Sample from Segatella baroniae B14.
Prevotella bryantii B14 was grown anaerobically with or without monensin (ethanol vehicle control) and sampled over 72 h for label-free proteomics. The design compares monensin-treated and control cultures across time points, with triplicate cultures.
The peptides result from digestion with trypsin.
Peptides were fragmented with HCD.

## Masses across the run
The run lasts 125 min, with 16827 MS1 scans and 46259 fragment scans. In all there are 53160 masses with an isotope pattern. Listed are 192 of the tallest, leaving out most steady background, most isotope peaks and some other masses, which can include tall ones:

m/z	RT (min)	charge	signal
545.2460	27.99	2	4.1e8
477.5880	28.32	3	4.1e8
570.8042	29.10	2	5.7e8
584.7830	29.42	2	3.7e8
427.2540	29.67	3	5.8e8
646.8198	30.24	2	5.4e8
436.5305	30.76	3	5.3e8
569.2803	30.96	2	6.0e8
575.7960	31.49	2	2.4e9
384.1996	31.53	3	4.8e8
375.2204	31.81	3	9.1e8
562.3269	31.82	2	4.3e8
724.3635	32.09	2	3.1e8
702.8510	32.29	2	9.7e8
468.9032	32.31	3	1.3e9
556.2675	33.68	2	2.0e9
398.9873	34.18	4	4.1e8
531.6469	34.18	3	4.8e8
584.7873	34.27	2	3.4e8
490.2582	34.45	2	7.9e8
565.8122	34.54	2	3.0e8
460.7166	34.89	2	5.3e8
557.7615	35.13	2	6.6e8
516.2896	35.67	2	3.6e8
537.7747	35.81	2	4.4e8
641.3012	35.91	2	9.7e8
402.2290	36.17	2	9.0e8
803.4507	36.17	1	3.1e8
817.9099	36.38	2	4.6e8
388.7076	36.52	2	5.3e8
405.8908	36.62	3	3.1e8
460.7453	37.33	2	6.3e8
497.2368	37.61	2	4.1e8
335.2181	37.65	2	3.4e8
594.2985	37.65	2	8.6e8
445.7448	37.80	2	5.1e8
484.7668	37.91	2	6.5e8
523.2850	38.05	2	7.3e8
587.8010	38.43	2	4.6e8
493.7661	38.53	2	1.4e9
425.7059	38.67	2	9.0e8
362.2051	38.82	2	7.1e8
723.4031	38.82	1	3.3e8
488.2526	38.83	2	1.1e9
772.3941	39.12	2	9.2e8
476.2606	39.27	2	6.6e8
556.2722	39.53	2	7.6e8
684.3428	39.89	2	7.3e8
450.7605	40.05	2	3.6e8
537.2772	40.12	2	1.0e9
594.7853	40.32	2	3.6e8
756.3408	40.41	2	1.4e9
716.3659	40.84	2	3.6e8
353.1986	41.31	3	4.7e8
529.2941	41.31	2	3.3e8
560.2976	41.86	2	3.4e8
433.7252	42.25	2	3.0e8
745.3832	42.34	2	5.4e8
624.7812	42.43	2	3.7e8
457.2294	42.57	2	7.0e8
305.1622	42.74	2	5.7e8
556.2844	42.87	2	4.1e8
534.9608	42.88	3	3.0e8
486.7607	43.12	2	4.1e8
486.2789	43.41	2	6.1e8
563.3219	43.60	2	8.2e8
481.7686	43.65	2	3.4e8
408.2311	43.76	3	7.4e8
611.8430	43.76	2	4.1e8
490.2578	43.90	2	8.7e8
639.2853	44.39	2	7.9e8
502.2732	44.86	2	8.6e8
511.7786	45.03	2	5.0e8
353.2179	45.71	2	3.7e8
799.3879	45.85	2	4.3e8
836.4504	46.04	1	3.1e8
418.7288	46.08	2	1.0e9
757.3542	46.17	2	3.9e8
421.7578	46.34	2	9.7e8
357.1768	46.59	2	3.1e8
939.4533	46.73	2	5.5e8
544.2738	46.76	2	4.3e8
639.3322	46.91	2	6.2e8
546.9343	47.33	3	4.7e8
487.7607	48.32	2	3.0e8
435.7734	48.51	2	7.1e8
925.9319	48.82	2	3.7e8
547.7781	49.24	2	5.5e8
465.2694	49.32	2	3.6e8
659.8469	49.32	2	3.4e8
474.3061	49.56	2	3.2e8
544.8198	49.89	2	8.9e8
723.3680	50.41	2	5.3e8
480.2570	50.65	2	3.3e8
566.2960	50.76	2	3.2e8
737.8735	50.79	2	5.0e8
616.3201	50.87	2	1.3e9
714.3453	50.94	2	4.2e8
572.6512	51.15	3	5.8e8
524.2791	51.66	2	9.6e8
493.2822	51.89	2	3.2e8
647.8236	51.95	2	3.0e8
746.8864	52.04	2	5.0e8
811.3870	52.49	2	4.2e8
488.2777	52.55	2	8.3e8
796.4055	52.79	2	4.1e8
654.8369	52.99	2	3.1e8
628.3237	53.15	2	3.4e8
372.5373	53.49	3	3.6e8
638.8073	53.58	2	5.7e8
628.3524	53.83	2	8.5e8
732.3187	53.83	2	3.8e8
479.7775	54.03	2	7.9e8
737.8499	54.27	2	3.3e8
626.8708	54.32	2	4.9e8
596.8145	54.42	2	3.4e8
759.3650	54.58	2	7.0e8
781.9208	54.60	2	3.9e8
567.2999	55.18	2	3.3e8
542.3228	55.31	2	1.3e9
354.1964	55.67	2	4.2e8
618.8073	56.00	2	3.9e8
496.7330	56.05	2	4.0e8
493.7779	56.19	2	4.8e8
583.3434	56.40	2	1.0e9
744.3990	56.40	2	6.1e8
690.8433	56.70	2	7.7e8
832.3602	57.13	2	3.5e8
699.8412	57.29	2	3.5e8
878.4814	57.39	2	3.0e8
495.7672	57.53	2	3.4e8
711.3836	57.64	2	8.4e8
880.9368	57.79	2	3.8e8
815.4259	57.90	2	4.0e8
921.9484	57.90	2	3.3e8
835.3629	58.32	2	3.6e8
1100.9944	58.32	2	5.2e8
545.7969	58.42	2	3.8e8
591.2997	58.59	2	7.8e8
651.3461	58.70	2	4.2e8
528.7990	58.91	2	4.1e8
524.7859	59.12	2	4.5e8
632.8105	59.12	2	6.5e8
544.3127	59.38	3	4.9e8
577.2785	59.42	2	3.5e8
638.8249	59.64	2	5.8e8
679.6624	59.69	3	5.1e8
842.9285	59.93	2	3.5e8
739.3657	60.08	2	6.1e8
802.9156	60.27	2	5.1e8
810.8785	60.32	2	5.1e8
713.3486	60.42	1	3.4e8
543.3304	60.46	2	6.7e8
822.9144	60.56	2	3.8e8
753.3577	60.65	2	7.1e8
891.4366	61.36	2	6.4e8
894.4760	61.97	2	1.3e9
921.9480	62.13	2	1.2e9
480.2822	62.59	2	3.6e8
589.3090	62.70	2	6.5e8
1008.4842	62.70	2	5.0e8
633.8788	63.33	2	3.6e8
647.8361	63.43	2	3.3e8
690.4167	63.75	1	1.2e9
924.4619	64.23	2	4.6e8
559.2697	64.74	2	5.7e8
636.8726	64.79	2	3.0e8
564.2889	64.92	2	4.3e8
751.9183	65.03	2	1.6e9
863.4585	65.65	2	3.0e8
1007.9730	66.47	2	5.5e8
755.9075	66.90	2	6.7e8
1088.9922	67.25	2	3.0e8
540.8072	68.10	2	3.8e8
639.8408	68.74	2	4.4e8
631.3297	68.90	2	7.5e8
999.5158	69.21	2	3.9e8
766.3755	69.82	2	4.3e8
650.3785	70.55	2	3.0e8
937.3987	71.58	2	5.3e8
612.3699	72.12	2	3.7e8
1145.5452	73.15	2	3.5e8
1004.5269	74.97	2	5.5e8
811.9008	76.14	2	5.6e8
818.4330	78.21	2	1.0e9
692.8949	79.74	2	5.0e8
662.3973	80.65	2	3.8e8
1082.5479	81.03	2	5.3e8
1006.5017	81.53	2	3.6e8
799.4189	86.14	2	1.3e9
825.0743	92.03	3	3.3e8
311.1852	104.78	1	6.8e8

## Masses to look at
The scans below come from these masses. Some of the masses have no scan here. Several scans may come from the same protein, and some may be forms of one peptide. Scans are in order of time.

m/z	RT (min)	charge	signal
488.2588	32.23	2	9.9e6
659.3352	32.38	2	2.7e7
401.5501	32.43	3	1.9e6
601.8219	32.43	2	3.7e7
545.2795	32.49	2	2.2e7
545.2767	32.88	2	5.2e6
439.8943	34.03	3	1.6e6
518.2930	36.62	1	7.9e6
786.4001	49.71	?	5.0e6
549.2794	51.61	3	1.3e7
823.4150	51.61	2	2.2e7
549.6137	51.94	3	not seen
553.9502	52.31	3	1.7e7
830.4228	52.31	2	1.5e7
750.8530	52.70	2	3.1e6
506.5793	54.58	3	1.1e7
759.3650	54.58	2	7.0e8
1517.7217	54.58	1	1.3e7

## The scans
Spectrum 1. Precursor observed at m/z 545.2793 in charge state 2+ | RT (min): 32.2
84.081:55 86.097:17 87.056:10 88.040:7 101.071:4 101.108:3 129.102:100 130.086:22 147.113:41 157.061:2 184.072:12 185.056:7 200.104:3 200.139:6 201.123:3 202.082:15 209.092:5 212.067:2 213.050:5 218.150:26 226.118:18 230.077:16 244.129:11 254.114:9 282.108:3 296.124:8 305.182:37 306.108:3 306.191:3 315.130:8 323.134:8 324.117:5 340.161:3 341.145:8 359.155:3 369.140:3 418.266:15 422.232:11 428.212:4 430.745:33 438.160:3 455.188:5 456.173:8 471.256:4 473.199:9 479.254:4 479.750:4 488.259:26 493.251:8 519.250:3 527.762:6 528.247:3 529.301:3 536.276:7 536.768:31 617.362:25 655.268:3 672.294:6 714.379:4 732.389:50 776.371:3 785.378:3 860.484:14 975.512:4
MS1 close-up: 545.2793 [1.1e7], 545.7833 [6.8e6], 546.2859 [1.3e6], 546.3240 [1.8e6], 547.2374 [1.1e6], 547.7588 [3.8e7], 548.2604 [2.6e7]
Peak annotations:
ion	m/z
y1	147.113
y2	218.150
y3	305.182
y4	418.266
y6	617.362
y7	732.389
y8	860.484
y8^2	430.745
y9	975.512
y9^2	488.259
b2	230.077
b4	473.199
b6	672.294
b7	785.378
y1-H2O	129.102
y1-NH3	130.086
y2-H2O	200.139
y2-NH3	201.123
y5-NH3	529.301
y7-H2O	714.379
y8-NH3^2	422.232
y9-H2O^2	479.254
y9-NH3^2	479.750
b2-H2O	212.067
b2-NH3	213.050
b3-H2O	340.161
b3-NH3	341.145
b4-H2O	455.188
b4-NH3	456.173
b6-NH3	655.268
a1	87.056
a2	202.082
parent-H2O^2	536.276
parent-NH3^2	536.768
int. AQ	200.104
int. DK	244.129
int. DAQ	315.130
int. DKD	359.155
int. DAQL	428.212
immonium K-NH3	84.081
immonium L/I	86.097
immonium D	88.040
immonium Q	101.071
immonium K	101.108
Suggested sequence: NDKDAQLSAK (prob. 0.99)

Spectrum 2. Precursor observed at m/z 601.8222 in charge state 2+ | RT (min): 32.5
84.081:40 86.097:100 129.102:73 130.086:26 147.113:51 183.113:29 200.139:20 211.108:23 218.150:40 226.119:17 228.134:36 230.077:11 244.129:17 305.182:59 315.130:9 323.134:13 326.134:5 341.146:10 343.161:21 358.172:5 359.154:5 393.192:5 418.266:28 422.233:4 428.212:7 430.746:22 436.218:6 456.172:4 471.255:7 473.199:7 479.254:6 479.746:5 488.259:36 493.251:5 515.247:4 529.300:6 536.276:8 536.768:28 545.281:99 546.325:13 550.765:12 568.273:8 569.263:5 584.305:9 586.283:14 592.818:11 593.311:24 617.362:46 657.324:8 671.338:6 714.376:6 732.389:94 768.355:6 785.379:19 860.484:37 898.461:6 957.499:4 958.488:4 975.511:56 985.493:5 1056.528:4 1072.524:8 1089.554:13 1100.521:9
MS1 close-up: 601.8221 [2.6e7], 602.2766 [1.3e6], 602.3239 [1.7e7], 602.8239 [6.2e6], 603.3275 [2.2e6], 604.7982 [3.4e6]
Relative to scan 1, the neutral mass is about 113.09 Da heavier. The peaks in common include scan 1's y3, y4, y6, y7, y8, y8^2, y9 and y9^2. Shifted by that mass: that scan's b2 to 343.161 (b3 here), b4 to 586.283 (b5 here), b6 to 785.379 (b7 here), b7 to 898.461 (b8 here).
Peak annotations:
ion	m/z
y1	147.113
y2	218.150
y3	305.182
y4	418.266
y5	546.325
y6	617.362
y7	732.389
y8	860.484
y8^2	430.746
y9	975.511
y9^2	488.259
y10	1089.554
y10^2	545.281
b2	228.134
b3	343.161
b4	471.255
b5	586.283
b6	657.324
b7	785.379
b7^2	393.192
b8	898.461
b9	985.493
b9^2	493.251
b10	1056.528
y1-H2O	129.102
y1-NH3	130.086
y5-NH3	529.300
y7-H2O	714.376
y8-NH3^2	422.233
y9-H2O	957.499
y9-NH3	958.488
y9-H2O^2	479.254
y9-NH3^2	479.746
y10-NH3	1072.524
y10-H2O^2	536.276
y10-NH3^2	536.768
b2-NH3	211.108
b3-NH3	326.134
b5-H2O	568.273
b7-NH3	768.355
a2	200.139
parent-H2O^2	592.818
parent-NH3^2	593.311
int. ND	230.077
int. DK	244.129
int. DAQ	315.130
int. NDK	358.172
int. DKD	359.154
int. DAQL	428.212
int. NDKD	473.199
immonium K-NH3	84.081
immonium L/I	86.097
Suggested sequence: LNDKDAQLSAK (prob. 0.99)

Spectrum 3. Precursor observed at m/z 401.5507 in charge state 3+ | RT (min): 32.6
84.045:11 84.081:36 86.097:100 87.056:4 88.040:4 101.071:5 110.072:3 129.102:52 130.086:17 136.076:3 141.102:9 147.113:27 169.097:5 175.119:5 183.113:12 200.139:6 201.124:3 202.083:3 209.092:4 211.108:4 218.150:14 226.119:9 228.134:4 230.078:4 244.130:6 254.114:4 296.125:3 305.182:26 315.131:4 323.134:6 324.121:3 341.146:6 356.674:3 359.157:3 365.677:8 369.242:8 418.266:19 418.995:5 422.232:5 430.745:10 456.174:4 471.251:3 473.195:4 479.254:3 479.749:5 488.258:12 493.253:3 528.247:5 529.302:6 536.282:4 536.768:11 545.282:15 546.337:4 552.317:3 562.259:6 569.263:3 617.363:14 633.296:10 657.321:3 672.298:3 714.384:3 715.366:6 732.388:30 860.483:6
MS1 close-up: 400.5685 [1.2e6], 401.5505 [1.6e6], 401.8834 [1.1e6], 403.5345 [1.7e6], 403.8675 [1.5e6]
Same neutral mass as scan 2, in a different charge state and at about the same time. Recurring here: that scan's y3, y4, y6, y7, y8, y8^2, y9^2 and y10^2.
Peak annotations:
ion	m/z
y1	147.113
y2	218.150
y3	305.182
y4	418.266
y6	617.363
y7	732.388
y8	860.483
y8^2	430.745
y9^2	488.258
y10^2	545.282
b2	228.134
b6	657.321
b9^2	493.253
y1-H2O	129.102
y1-NH3	130.086
y2-NH3	201.124
y5-NH3	529.302
y7-H2O	714.384
y7-NH3	715.366
y8-NH3^2	422.232
y9-H2O^2	479.254
y9-NH3^2	479.749
y10-NH3^2	536.768
b2-NH3	211.108
a2	200.139
int. ND-CO	202.083
int. ND	230.078
int. DK	244.130
int. DAQ	315.131
int. DKD	359.157
int. NDKD	473.195
immonium Q-NH3	84.045
immonium K-NH3	84.081
immonium L/I	86.097
immonium N	87.056
immonium D	88.040
immonium Q	101.071
Suggested sequence: LNDKDAQLSAK (prob. 0.99)

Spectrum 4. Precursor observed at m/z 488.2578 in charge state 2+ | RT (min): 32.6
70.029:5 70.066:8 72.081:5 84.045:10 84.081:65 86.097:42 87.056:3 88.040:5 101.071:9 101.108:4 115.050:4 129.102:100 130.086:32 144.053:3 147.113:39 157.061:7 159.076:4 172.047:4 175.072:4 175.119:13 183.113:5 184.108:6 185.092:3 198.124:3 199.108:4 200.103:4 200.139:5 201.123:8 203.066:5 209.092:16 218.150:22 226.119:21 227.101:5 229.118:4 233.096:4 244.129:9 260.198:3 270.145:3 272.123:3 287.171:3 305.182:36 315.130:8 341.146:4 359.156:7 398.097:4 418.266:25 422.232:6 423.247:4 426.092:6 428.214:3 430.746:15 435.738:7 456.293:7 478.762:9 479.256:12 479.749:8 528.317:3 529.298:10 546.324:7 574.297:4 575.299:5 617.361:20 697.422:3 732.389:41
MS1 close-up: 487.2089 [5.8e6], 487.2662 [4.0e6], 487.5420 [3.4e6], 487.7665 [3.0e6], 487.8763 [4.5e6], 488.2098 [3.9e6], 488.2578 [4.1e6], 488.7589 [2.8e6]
Peak annotations:
ion	m/z
y1	147.113
y8^2	430.746
b3	315.130
b4	428.214
y1-H2O	129.102
y1-NH3	130.086
y2-H2O	244.129
y8-NH3^2	422.232
a1	88.040
a2	159.076
parent-H2O^2	479.256
parent-NH3^2	479.749
int. SAK	287.171
immonium Q-NH3	84.045
immonium K-NH3	84.081
immonium L/I	86.097
immonium Q	101.071
immonium K	101.108
Suggested sequence: DAQLSAKDK (prob. 0.45)

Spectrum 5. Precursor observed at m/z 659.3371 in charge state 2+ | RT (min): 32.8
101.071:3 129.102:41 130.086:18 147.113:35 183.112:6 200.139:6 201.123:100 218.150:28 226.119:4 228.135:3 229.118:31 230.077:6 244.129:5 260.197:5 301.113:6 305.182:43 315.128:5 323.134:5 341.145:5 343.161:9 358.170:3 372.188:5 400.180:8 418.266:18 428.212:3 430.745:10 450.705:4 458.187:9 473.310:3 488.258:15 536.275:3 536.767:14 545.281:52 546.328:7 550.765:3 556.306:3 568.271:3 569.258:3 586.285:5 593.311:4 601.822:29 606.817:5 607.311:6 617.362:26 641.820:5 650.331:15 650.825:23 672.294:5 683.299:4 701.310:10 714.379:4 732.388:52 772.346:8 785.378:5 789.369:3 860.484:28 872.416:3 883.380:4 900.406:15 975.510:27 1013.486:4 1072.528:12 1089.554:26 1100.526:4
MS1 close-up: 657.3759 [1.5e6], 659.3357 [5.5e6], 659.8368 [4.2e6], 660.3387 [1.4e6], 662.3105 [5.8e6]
Relative to scan 3, this peptide measures about 115.03 Da heavier. The peaks in common include scan 3's y3, y4, y6, y7, y8, y8^2, y9^2 and y10^2. Shifted by that mass, divided by the ion's charge: scan 3's b2 to 343.161 (b3 here), b6 to 772.346 (b7 here), b9^2 to 550.765 (b10^2 here).
Peak annotations:
ion	m/z
y1	147.113
y2	218.150
y3	305.182
y4	418.266
y5	546.328
y6	617.362
y7	732.388
y8	860.484
y8^2	430.745
y9	975.510
y9^2	488.258
y10	1089.554
y10^2	545.281
y11^2	601.822
b2	229.118
b3	343.161
b4	458.187
b5	586.285
b6	701.310
b7	772.346
b8	900.406
b8^2	450.705
b9	1013.486
b10	1100.526
b10^2	550.765
y1-H2O	129.102
y1-NH3	130.086
y2-H2O	200.139
y7-H2O	714.379
y10-NH3	1072.528
y10-H2O^2	536.275
y10-NH3^2	536.767
y11-NH3^2	593.311
b5-H2O	568.271
b5-NH3	569.258
b6-H2O	683.299
b8-NH3	883.380
a2	201.123
a8	872.416
parent-H2O^2	650.331
parent-NH3^2	650.825
int. LN	228.135
int. ND	230.077
int. DK	244.129
int. DAQ	315.128
int. NDK	358.170
int. DAQL	428.212
immonium Q	101.071
Suggested sequence: DLNDKDAQLSAK (prob. 0.99)

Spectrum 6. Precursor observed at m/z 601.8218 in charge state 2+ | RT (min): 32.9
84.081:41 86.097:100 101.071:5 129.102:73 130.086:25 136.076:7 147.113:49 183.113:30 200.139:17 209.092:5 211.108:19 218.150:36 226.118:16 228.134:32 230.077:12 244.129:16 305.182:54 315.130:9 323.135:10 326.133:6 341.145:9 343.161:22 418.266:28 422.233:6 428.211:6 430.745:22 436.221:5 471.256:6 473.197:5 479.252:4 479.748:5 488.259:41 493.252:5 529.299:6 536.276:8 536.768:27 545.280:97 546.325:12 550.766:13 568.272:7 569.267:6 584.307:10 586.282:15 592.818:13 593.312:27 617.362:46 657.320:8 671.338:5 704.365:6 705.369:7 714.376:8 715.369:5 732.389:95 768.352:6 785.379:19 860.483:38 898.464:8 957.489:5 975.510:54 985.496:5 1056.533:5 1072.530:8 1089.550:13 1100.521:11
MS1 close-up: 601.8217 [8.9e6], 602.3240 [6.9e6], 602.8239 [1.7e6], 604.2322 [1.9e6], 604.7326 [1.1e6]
Same precursor as scan 2 and at about the same time. Shared peaks include scan 2's y6, y7, y8, y8^2, y9, y9^2, y10 and y10^2.
Peak annotations:
ion	m/z
y1	147.113
y2	218.150
y3	305.182
y4	418.266
y5	546.325
y6	617.362
y7	732.389
y8	860.483
y8^2	430.745
y9	975.510
y9^2	488.259
y10	1089.550
y10^2	545.280
b2	228.134
b3	343.161
b4	471.256
b5	586.282
b6	657.320
b7	785.379
b8	898.464
b9	985.496
b9^2	493.252
b10	1056.533
y1-H2O	129.102
y1-NH3	130.086
y5-NH3	529.299
y7-H2O	714.376
y7-NH3	715.369
y8-NH3^2	422.233
y9-H2O^2	479.252
y9-NH3^2	479.748
y10-NH3	1072.530
y10-H2O^2	536.276
y10-NH3^2	536.768
b2-NH3	211.108
b3-NH3	326.133
b5-H2O	568.272
b7-NH3	768.352
a2	200.139
parent-H2O^2	592.818
parent-NH3^2	593.312
int. ND	230.077
int. DK	244.129
int. DAQ	315.130
int. DAQL	428.211
int. NDKD	473.197
immonium K-NH3	84.081
immonium L/I	86.097
immonium Q	101.071
Suggested sequence: LNDKDAQLSAK (prob. 0.99)

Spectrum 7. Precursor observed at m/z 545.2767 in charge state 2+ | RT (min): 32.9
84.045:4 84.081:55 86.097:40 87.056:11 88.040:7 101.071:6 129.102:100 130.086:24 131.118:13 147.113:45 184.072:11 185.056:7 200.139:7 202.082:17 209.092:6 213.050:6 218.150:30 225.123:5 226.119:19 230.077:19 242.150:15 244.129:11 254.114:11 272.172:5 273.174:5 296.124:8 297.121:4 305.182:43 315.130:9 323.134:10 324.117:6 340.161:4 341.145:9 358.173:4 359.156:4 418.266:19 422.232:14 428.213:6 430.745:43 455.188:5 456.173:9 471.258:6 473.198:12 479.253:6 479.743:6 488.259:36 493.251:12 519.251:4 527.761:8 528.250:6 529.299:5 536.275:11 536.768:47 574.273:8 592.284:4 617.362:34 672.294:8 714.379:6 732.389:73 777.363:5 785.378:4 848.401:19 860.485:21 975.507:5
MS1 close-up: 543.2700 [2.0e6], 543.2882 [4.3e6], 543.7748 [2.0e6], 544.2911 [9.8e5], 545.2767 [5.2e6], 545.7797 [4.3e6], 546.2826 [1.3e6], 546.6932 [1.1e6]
The same precursor as scan 1. Recurring here: that scan's y3, y4, y6, y7, y8, y8^2, y9 and y9^2.
Peak annotations:
ion	m/z
y1	147.113
y2	218.150
y3	305.182
y4	418.266
y6	617.362
y7	732.389
y8	860.485
y8^2	430.745
y9	975.507
y9^2	488.259
b2	230.077
b3	358.173
b4	473.198
b6	672.294
b7	785.378
y1-H2O	129.102
y1-NH3	130.086
y2-H2O	200.139
y5-NH3	529.299
y7-H2O	714.379
y8-NH3^2	422.232
y9-H2O^2	479.253
y9-NH3^2	479.743
b2-NH3	213.050
b3-H2O	340.161
b3-NH3	341.145
b4-H2O	455.188
b4-NH3	456.173
a1	87.056
a2	202.082
parent-H2O^2	536.275
parent-NH3^2	536.768
int. QL	242.150
int. DK	244.129
int. DAQ	315.130
int. DKD	359.156
int. DAQL	428.213
immonium Q-NH3	84.045
immonium K-NH3	84.081
immonium L/I	86.097
immonium D	88.040
immonium Q	101.071
Suggested sequence: NDKDAQLSAK (prob. 0.99)

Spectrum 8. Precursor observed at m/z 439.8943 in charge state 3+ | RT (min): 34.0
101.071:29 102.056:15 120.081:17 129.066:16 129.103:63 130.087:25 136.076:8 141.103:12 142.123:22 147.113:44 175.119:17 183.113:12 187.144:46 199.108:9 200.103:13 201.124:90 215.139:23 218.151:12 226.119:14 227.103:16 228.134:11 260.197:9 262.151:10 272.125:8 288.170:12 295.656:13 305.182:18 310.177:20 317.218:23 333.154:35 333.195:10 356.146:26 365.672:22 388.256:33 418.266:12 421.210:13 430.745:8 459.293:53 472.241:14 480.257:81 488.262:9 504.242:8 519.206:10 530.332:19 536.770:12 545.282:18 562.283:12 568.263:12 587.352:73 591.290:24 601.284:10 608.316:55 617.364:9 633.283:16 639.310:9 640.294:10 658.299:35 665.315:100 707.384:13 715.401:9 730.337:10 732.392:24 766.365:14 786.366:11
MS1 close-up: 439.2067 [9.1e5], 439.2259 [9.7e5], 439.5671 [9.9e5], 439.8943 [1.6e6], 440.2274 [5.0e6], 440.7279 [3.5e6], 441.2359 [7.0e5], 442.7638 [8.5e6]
The same neutral mass as scan 5, at another charge. Shared peaks include that scan's y2, y3, y4, y6, y7, y8^2, y9^2 and y10^2.
Peak annotations:
ion	m/z
y1	147.113
y2	218.151
y3	305.182
y4	418.266
y6	617.364
y7	732.392
y8^2	430.745
y9^2	488.262
y10^2	545.282
y1-H2O	129.103
y1-NH3	130.087
y10-NH3^2	536.770
a2	201.124
immonium Q	101.071
Suggested sequence: DLNDKDAQLSAK (prob. 0.99)

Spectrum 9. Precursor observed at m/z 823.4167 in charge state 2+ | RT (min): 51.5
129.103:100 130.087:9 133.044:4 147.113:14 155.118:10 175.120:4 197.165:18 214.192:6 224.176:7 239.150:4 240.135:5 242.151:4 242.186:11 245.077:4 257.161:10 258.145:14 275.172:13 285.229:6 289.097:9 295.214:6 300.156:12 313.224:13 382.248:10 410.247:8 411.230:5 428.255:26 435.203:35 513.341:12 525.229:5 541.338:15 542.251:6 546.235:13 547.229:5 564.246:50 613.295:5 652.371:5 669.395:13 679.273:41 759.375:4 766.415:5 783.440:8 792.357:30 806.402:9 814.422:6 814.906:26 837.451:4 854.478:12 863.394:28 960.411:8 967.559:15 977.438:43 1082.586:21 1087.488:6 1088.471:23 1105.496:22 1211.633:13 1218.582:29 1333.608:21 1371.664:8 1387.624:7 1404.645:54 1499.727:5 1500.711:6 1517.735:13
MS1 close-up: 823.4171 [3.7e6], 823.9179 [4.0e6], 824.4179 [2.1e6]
Peak annotations:
ion	m/z
y1	147.113
y2	275.172
y3	435.203
y4	564.246
y5	679.273
y6	792.357
y7	863.394
y8	977.438
y9	1105.496
y10	1218.582
y11	1333.608
y12	1404.645
y13	1517.735
y13^2	759.375
b2	242.186
b3	313.224
b4	428.255
b5	541.338
b6	669.395
b7	783.440
b8	854.478
b9	967.559
b10	1082.586
b11	1211.633
b12	1371.664
b13	1499.727
y1-H2O	129.103
y1-NH3	130.087
y2-H2O	257.161
y2-NH3	258.145
y4-H2O	546.235
y8-NH3	960.411
y9-H2O	1087.488
y9-NH3	1088.471
y12-NH3	1387.624
y13-NH3	1500.711
b2-H2O	224.176
b3-H2O	295.214
b4-NH3	411.230
b6-NH3	652.371
b7-NH3	766.415
b8-NH3	837.451
a2	214.192
a3	285.229
a5	513.341
parent-NH3^2	814.906
int. LQ	242.151
int. DE	245.077
int. C[+57.0215]Q	289.097
int. IAD	300.156
immonium C(cam)	133.044
Suggested sequence: KIADLQNALDEC[+57.0215]QK (prob. 0.99)

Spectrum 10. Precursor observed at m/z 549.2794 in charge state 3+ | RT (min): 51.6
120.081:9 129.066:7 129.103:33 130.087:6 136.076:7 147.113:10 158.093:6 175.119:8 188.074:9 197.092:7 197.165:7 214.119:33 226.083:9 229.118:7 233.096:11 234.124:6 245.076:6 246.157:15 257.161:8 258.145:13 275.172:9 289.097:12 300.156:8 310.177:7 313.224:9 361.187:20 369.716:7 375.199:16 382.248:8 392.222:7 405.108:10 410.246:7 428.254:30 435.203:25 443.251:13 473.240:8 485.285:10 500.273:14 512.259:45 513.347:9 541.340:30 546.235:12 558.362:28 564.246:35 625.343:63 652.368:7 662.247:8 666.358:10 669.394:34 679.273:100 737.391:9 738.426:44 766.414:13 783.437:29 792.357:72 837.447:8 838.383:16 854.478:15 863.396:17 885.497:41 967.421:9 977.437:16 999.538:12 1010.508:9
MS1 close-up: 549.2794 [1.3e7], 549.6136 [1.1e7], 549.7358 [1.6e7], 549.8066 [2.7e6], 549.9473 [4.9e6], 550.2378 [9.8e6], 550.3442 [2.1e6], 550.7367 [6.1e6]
The same neutral mass as scan 9, at another charge and at about the same time. Shared peaks include that scan's y1, y2, y3, y4, y5, y6, y7 and y8.
Peak annotations:
ion	m/z
y1	147.113
y2	275.172
y3	435.203
y4	564.246
y5	679.273
y6	792.357
y7	863.396
y8	977.437
b3	313.224
b4	428.254
b5	541.340
b6	669.394
b7	783.437
b7^2	392.222
b8	854.478
y1-H2O	129.103
y1-NH3	130.087
y2-H2O	257.161
y2-NH3	258.145
y4-H2O	546.235
y5-NH3	662.247
b6-NH3	652.368
b7-NH3	766.414
b8-NH3	837.447
int. DL	229.118
int. DE	245.076
int. C[+57.0215]Q	289.097
int. IAD	300.156
int. DEC[+57.0215]	405.108
Suggested sequence: KIADLQNALDEC[+57.0215]QK (prob. 0.99)
Likely co-fragmented peptide: VNFLLHEAR, 2+, precursor 549.81. Ions: y1 175.119, b2 214.119, y2 246.157, b3 361.187, y3 375.199, y4 512.259, y5 625.343, y6 738.426, y7 885.497, y8 999.538

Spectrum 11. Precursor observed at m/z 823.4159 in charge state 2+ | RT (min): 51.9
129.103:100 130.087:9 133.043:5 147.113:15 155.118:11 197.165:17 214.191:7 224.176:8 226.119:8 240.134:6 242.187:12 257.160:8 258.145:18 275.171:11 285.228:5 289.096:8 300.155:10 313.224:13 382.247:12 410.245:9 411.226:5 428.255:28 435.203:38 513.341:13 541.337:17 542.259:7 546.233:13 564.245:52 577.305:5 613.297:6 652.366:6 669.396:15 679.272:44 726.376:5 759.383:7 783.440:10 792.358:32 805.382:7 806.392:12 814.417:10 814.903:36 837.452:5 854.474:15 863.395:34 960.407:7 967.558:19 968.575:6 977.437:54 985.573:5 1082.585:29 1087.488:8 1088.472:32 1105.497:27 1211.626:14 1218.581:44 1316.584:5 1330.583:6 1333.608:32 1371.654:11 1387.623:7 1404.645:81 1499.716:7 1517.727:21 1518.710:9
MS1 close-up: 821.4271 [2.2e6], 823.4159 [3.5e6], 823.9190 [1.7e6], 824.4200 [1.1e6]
Same neutral mass as scan 10, at another charge and at about the same time. The peaks in common include scan 10's y1, y2, y3, y4, y5, y6, y7 and y8.
Peak annotations:
ion	m/z
y1	147.113
y2	275.171
y3	435.203
y4	564.245
y5	679.272
y6	792.358
y7	863.395
y8	977.437
y9	1105.497
y10	1218.581
y11	1333.608
y12	1404.645
y13	1517.727
b2	242.187
b3	313.224
b4	428.255
b5	541.337
b6	669.396
b7	783.440
b8	854.474
b9	967.558
b10	1082.585
b11	1211.626
b12	1371.654
b13	1499.716
y1-H2O	129.103
y1-NH3	130.087
y2-H2O	257.160
y2-NH3	258.145
y4-H2O	546.233
y8-NH3	960.407
y9-H2O	1087.488
y9-NH3	1088.472
y11-NH3	1316.584
y12-NH3	1387.623
b2-H2O	224.176
b4-NH3	411.226
b6-NH3	652.366
b8-NH3	837.452
a2	214.191
a3	285.228
a5	513.341
parent-H2O^2	814.417
parent-NH3^2	814.903
int. C[+57.0215]Q	289.096
int. IAD	300.155
immonium C(cam)	133.043
Suggested sequence: KIADLQNALDEC[+57.0215]QK (prob. 0.99)

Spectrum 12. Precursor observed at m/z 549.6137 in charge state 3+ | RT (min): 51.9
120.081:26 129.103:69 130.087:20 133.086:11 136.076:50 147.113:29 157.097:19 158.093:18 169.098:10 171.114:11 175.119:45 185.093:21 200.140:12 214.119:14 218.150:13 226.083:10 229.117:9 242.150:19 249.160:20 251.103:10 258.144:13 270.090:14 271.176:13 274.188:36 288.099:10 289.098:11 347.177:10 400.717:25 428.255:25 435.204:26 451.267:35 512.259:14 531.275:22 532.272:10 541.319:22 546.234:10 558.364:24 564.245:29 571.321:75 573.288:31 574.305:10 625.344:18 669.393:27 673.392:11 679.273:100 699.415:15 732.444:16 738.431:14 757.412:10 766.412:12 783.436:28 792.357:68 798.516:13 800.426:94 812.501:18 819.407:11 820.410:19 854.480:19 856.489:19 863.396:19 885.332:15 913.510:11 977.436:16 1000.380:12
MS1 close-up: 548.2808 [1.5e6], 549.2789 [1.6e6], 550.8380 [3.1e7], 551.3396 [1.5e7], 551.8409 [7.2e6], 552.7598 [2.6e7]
Peak annotations:
ion	m/z
y1	147.113
y3	435.204
y4	564.245
y5	679.273
y6	792.357
y7	863.396
y8	977.436
b4	428.255
b6	669.393
b7	783.436
b8	854.480
y1-H2O	129.103
y1-NH3	130.087
y2-NH3	258.144
y4-H2O	546.234
b7-NH3	766.412
Suggested sequence: KIADLQNALDEC[+57.0215]QK selected as M+1 (prob. 0.99)

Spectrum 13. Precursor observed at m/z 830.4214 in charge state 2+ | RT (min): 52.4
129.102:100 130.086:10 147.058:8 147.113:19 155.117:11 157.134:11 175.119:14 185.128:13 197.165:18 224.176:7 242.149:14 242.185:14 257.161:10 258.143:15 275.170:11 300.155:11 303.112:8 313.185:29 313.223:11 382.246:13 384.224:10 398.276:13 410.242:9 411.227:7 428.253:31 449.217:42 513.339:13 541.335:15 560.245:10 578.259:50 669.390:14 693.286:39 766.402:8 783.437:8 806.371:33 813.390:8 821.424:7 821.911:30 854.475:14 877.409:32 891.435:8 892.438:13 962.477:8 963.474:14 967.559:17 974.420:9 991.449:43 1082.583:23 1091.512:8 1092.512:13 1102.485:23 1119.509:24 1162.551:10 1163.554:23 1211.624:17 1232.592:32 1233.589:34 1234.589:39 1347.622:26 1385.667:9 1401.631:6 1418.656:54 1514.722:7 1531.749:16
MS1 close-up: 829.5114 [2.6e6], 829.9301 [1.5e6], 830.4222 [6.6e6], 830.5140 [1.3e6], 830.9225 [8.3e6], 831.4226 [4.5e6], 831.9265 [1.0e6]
Against scan 9, the neutral mass is about 14.01 Da heavier. The peaks in common include scan 9's b6, b7, b8, b9, b10, b11, y1 and y2. Shifted by that mass: scan 9's b12 to 1385.667, y3 to 449.217, y4 to 578.259, y5 to 693.286, y6 to 806.371.
Peak annotations:
ion	m/z
y1	147.113
y2	275.170
y3	449.217
y4	578.259
y5	693.286
y6	806.371
y7	877.409
y8	991.449
y9	1119.509
y10	1232.592
y11	1347.622
y12	1418.656
y13	1531.749
b2	242.185
b3	313.223
b4	428.253
b5	541.335
b6	669.390
b7	783.437
b8	854.475
b9	967.559
b10	1082.583
b11	1211.624
b12	1385.667
y1-H2O	129.102
y1-NH3	130.086
y2-H2O	257.161
y2-NH3	258.143
y4-H2O	560.245
y8-NH3	974.420
y9-NH3	1102.485
y12-NH3	1401.631
y13-NH3	1514.722
b2-H2O	224.176
b4-H2O	410.242
b4-NH3	411.227
b7-NH3	766.402
a5	513.339
parent-NH3^2	821.911
int. IA-CO	157.134
int. IA	185.128
int. LQ	242.149
int. IAD	300.155
int. C[+71.0371]Q	303.112
y10 13C	1233.589
y10 13C2	1234.589
Suggested sequence: KIADLQNALDEC[+71.0371]QK (prob. 0.90)

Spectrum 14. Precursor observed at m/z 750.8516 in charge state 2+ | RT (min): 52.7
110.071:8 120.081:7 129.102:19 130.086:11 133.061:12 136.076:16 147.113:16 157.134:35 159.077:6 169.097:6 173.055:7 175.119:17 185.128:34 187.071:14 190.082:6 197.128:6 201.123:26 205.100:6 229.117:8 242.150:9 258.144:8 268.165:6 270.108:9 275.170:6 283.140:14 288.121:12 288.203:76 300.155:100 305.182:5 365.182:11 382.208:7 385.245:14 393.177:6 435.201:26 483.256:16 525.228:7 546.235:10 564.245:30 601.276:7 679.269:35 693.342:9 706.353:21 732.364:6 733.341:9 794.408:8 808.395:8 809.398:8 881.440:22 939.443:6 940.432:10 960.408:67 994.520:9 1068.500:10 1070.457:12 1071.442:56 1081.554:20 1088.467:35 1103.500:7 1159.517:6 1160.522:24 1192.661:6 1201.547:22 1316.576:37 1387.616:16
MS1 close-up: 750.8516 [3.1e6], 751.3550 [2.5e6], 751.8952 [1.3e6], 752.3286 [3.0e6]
Against scan 10, the neutral mass is about 145.13 Da lighter. Recurring here: that scan's y1, y2, y3, y4 and y5.
Peak annotations:
ion	m/z
y1	147.113
y2	275.170
y3	435.201
y4	564.245
y5	679.269
y8	960.408
y9	1088.467
y10	1201.547
y10^2	601.276
y11	1316.576
y12	1387.616
b2	185.128
b3	300.155
y1-H2O	129.102
y1-NH3	130.086
y2-NH3	258.144
y4-H2O	546.235
y9-H2O	1070.457
y9-NH3	1071.442
a2	157.134
int. AD-CO	159.077
int. AD	187.071
int. DL-CO	201.123
int. DL	229.117
int. LQ	242.150
Suggested sequence: IADLQN[-17.0265]ALDEC[+57.0215]QK (prob. 0.70)

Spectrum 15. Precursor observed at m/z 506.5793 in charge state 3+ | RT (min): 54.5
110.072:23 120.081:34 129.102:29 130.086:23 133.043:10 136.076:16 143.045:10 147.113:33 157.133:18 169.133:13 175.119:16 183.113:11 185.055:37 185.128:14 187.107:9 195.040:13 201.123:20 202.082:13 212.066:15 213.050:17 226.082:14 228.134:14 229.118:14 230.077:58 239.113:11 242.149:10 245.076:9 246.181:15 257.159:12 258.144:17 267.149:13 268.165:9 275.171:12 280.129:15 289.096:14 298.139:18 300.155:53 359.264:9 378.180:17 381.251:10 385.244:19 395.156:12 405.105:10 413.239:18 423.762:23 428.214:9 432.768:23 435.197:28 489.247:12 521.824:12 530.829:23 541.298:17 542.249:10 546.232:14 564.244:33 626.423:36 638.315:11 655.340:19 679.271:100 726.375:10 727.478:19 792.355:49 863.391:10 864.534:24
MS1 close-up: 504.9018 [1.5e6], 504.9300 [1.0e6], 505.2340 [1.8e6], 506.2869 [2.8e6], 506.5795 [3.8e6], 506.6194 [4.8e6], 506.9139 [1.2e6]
Relative to scan 10, the neutral mass is about 128.10 Da lighter. Shared peaks include that scan's y1, y2, y3, y4, y5, y6 and y7. Shifted by that mass: scan 10's b3 to 185.128 (b2 here), b4 to 300.155 (b3 here), b5 to 413.239 (b4 here), b6 to 541.298 (b5 here), b7 to 655.340 (b6 here).
Peak annotations:
ion	m/z
y1	147.113
y2	275.171
y3	435.197
y4	564.244
y5	679.271
y6	792.355
y7	863.391
b2	185.128
b3	300.155
b4	413.239
b5	541.298
b6	655.340
b7	726.375
y1-H2O	129.102
y1-NH3	130.086
y2-H2O	257.159
y2-NH3	258.144
y4-H2O	546.232
b6-NH3	638.315
a2	157.133
a4	385.244
int. DEC[+57.0215]	405.105
int. ADLQ	428.214
immonium C(cam)	133.043
Suggested sequence: IADLQNALDEC[+57.0215]QK (prob. 0.99)

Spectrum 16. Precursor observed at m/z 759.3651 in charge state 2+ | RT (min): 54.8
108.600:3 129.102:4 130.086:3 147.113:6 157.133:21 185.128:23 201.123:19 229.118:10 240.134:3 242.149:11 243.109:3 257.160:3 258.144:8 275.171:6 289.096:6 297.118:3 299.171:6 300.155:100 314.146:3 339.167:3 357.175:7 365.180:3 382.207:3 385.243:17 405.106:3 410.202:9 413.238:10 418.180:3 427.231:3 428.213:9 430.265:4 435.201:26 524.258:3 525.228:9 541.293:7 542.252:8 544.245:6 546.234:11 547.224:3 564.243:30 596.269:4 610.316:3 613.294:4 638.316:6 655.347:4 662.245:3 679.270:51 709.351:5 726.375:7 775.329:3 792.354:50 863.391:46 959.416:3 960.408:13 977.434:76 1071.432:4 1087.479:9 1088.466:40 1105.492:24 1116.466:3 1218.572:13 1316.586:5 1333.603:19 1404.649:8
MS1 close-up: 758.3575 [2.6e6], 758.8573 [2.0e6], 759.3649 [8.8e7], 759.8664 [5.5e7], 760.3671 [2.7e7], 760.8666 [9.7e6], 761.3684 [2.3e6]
The same neutral mass as scan 15, in a different charge state and at about the same time. The peaks in common include scan 15's b7, y1, y2, y3, y4, y5, y6 and y7.
Peak annotations:
ion	m/z
y1	147.113
y2	275.171
y3	435.201
y4	564.243
y5	679.270
y6	792.354
y7	863.391
y8	977.434
y9	1105.492
y10	1218.572
y11	1333.603
y12	1404.649
b2	185.128
b3	300.155
b4	413.238
b5	541.293
b7	726.375
y1-H2O	129.102
y1-NH3	130.086
y2-H2O	257.160
y2-NH3	258.144
y4-H2O	546.234
y5-NH3	662.245
y6-NH3	775.329
y8-H2O	959.416
y8-NH3	960.408
y9-H2O	1087.479
y9-NH3	1088.466
y9-H2O^2	544.245
y11-NH3	1316.586
b6-NH3	638.316
b7-NH3	709.351
a2	157.133
a4	385.243
int. DL-CO	201.123
int. DL	229.118
int. LQ	242.149
int. QN	243.109
int. C[+57.0215]Q	289.096
int. NAL	299.171
int. QNA	314.146
int. DLQ	357.175
int. DEC[+57.0215]	405.106
int. LQNA	427.231
int. ADLQ	428.213
Suggested sequence: IADLQNALDEC[+57.0215]QK (prob. 0.99)

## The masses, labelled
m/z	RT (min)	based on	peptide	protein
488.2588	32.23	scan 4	DAQLSAKDK (only a guess)	Putative immunoreactive 43 kDa antigen PG32 (D8DZE1), if the peptide is right
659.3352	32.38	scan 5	DLNDKDAQLSAK	Putative immunoreactive 43 kDa antigen PG32 (D8DZE1)
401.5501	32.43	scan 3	LNDKDAQLSAK	Putative immunoreactive 43 kDa antigen PG32 (D8DZE1)
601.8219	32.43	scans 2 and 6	LNDKDAQLSAK	Putative immunoreactive 43 kDa antigen PG32 (D8DZE1)
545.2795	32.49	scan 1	NDKDAQLSAK	Putative immunoreactive 43 kDa antigen PG32 (D8DZE1)
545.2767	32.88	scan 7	NDKDAQLSAK	Putative immunoreactive 43 kDa antigen PG32 (D8DZE1)
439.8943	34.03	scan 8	DLNDKDAQLSAK	Putative immunoreactive 43 kDa antigen PG32 (D8DZE1)
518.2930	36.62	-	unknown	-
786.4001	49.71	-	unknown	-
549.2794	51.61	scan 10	KIADLQNALDEC[+57.0215]QK	Putative immunoreactive 43 kDa antigen PG32 (D8DZE1)
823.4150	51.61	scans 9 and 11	KIADLQNALDEC[+57.0215]QK	Putative immunoreactive 43 kDa antigen PG32 (D8DZE1)
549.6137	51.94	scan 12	KIADLQNALDEC[+57.0215]QK selected as M+1	Putative immunoreactive 43 kDa antigen PG32 (D8DZE1)
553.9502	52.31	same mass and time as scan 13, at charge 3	KIADLQNALDEC[+71.0371]QK	Putative immunoreactive 43 kDa antigen PG32 (D8DZE1)
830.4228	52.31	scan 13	KIADLQNALDEC[+71.0371]QK	Putative immunoreactive 43 kDa antigen PG32 (D8DZE1)
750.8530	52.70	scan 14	IADLQN[-17.0265]ALDEC[+57.0215]QK (uncertain)	Putative immunoreactive 43 kDa antigen PG32 (D8DZE1), if the peptide is right
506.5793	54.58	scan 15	IADLQNALDEC[+57.0215]QK	Putative immunoreactive 43 kDa antigen PG32 (D8DZE1)
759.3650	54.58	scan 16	IADLQNALDEC[+57.0215]QK	Putative immunoreactive 43 kDa antigen PG32 (D8DZE1)
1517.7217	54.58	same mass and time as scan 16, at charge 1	IADLQNALDEC[+57.0215]QK	Putative immunoreactive 43 kDa antigen PG32 (D8DZE1)

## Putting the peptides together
- Scans 1, 2, 3, 5, 6, 7, 8, 9, 10, 11, 12, 13, 15 and 16: 5 peptides of Putative immunoreactive 43 kDa antigen PG32 (PBR_2501, D8DZE1, Segatella baroniae). These scans cover residues 234-245 and 248-261 of its 378 residues. Scans 4 and 14 may belong here too.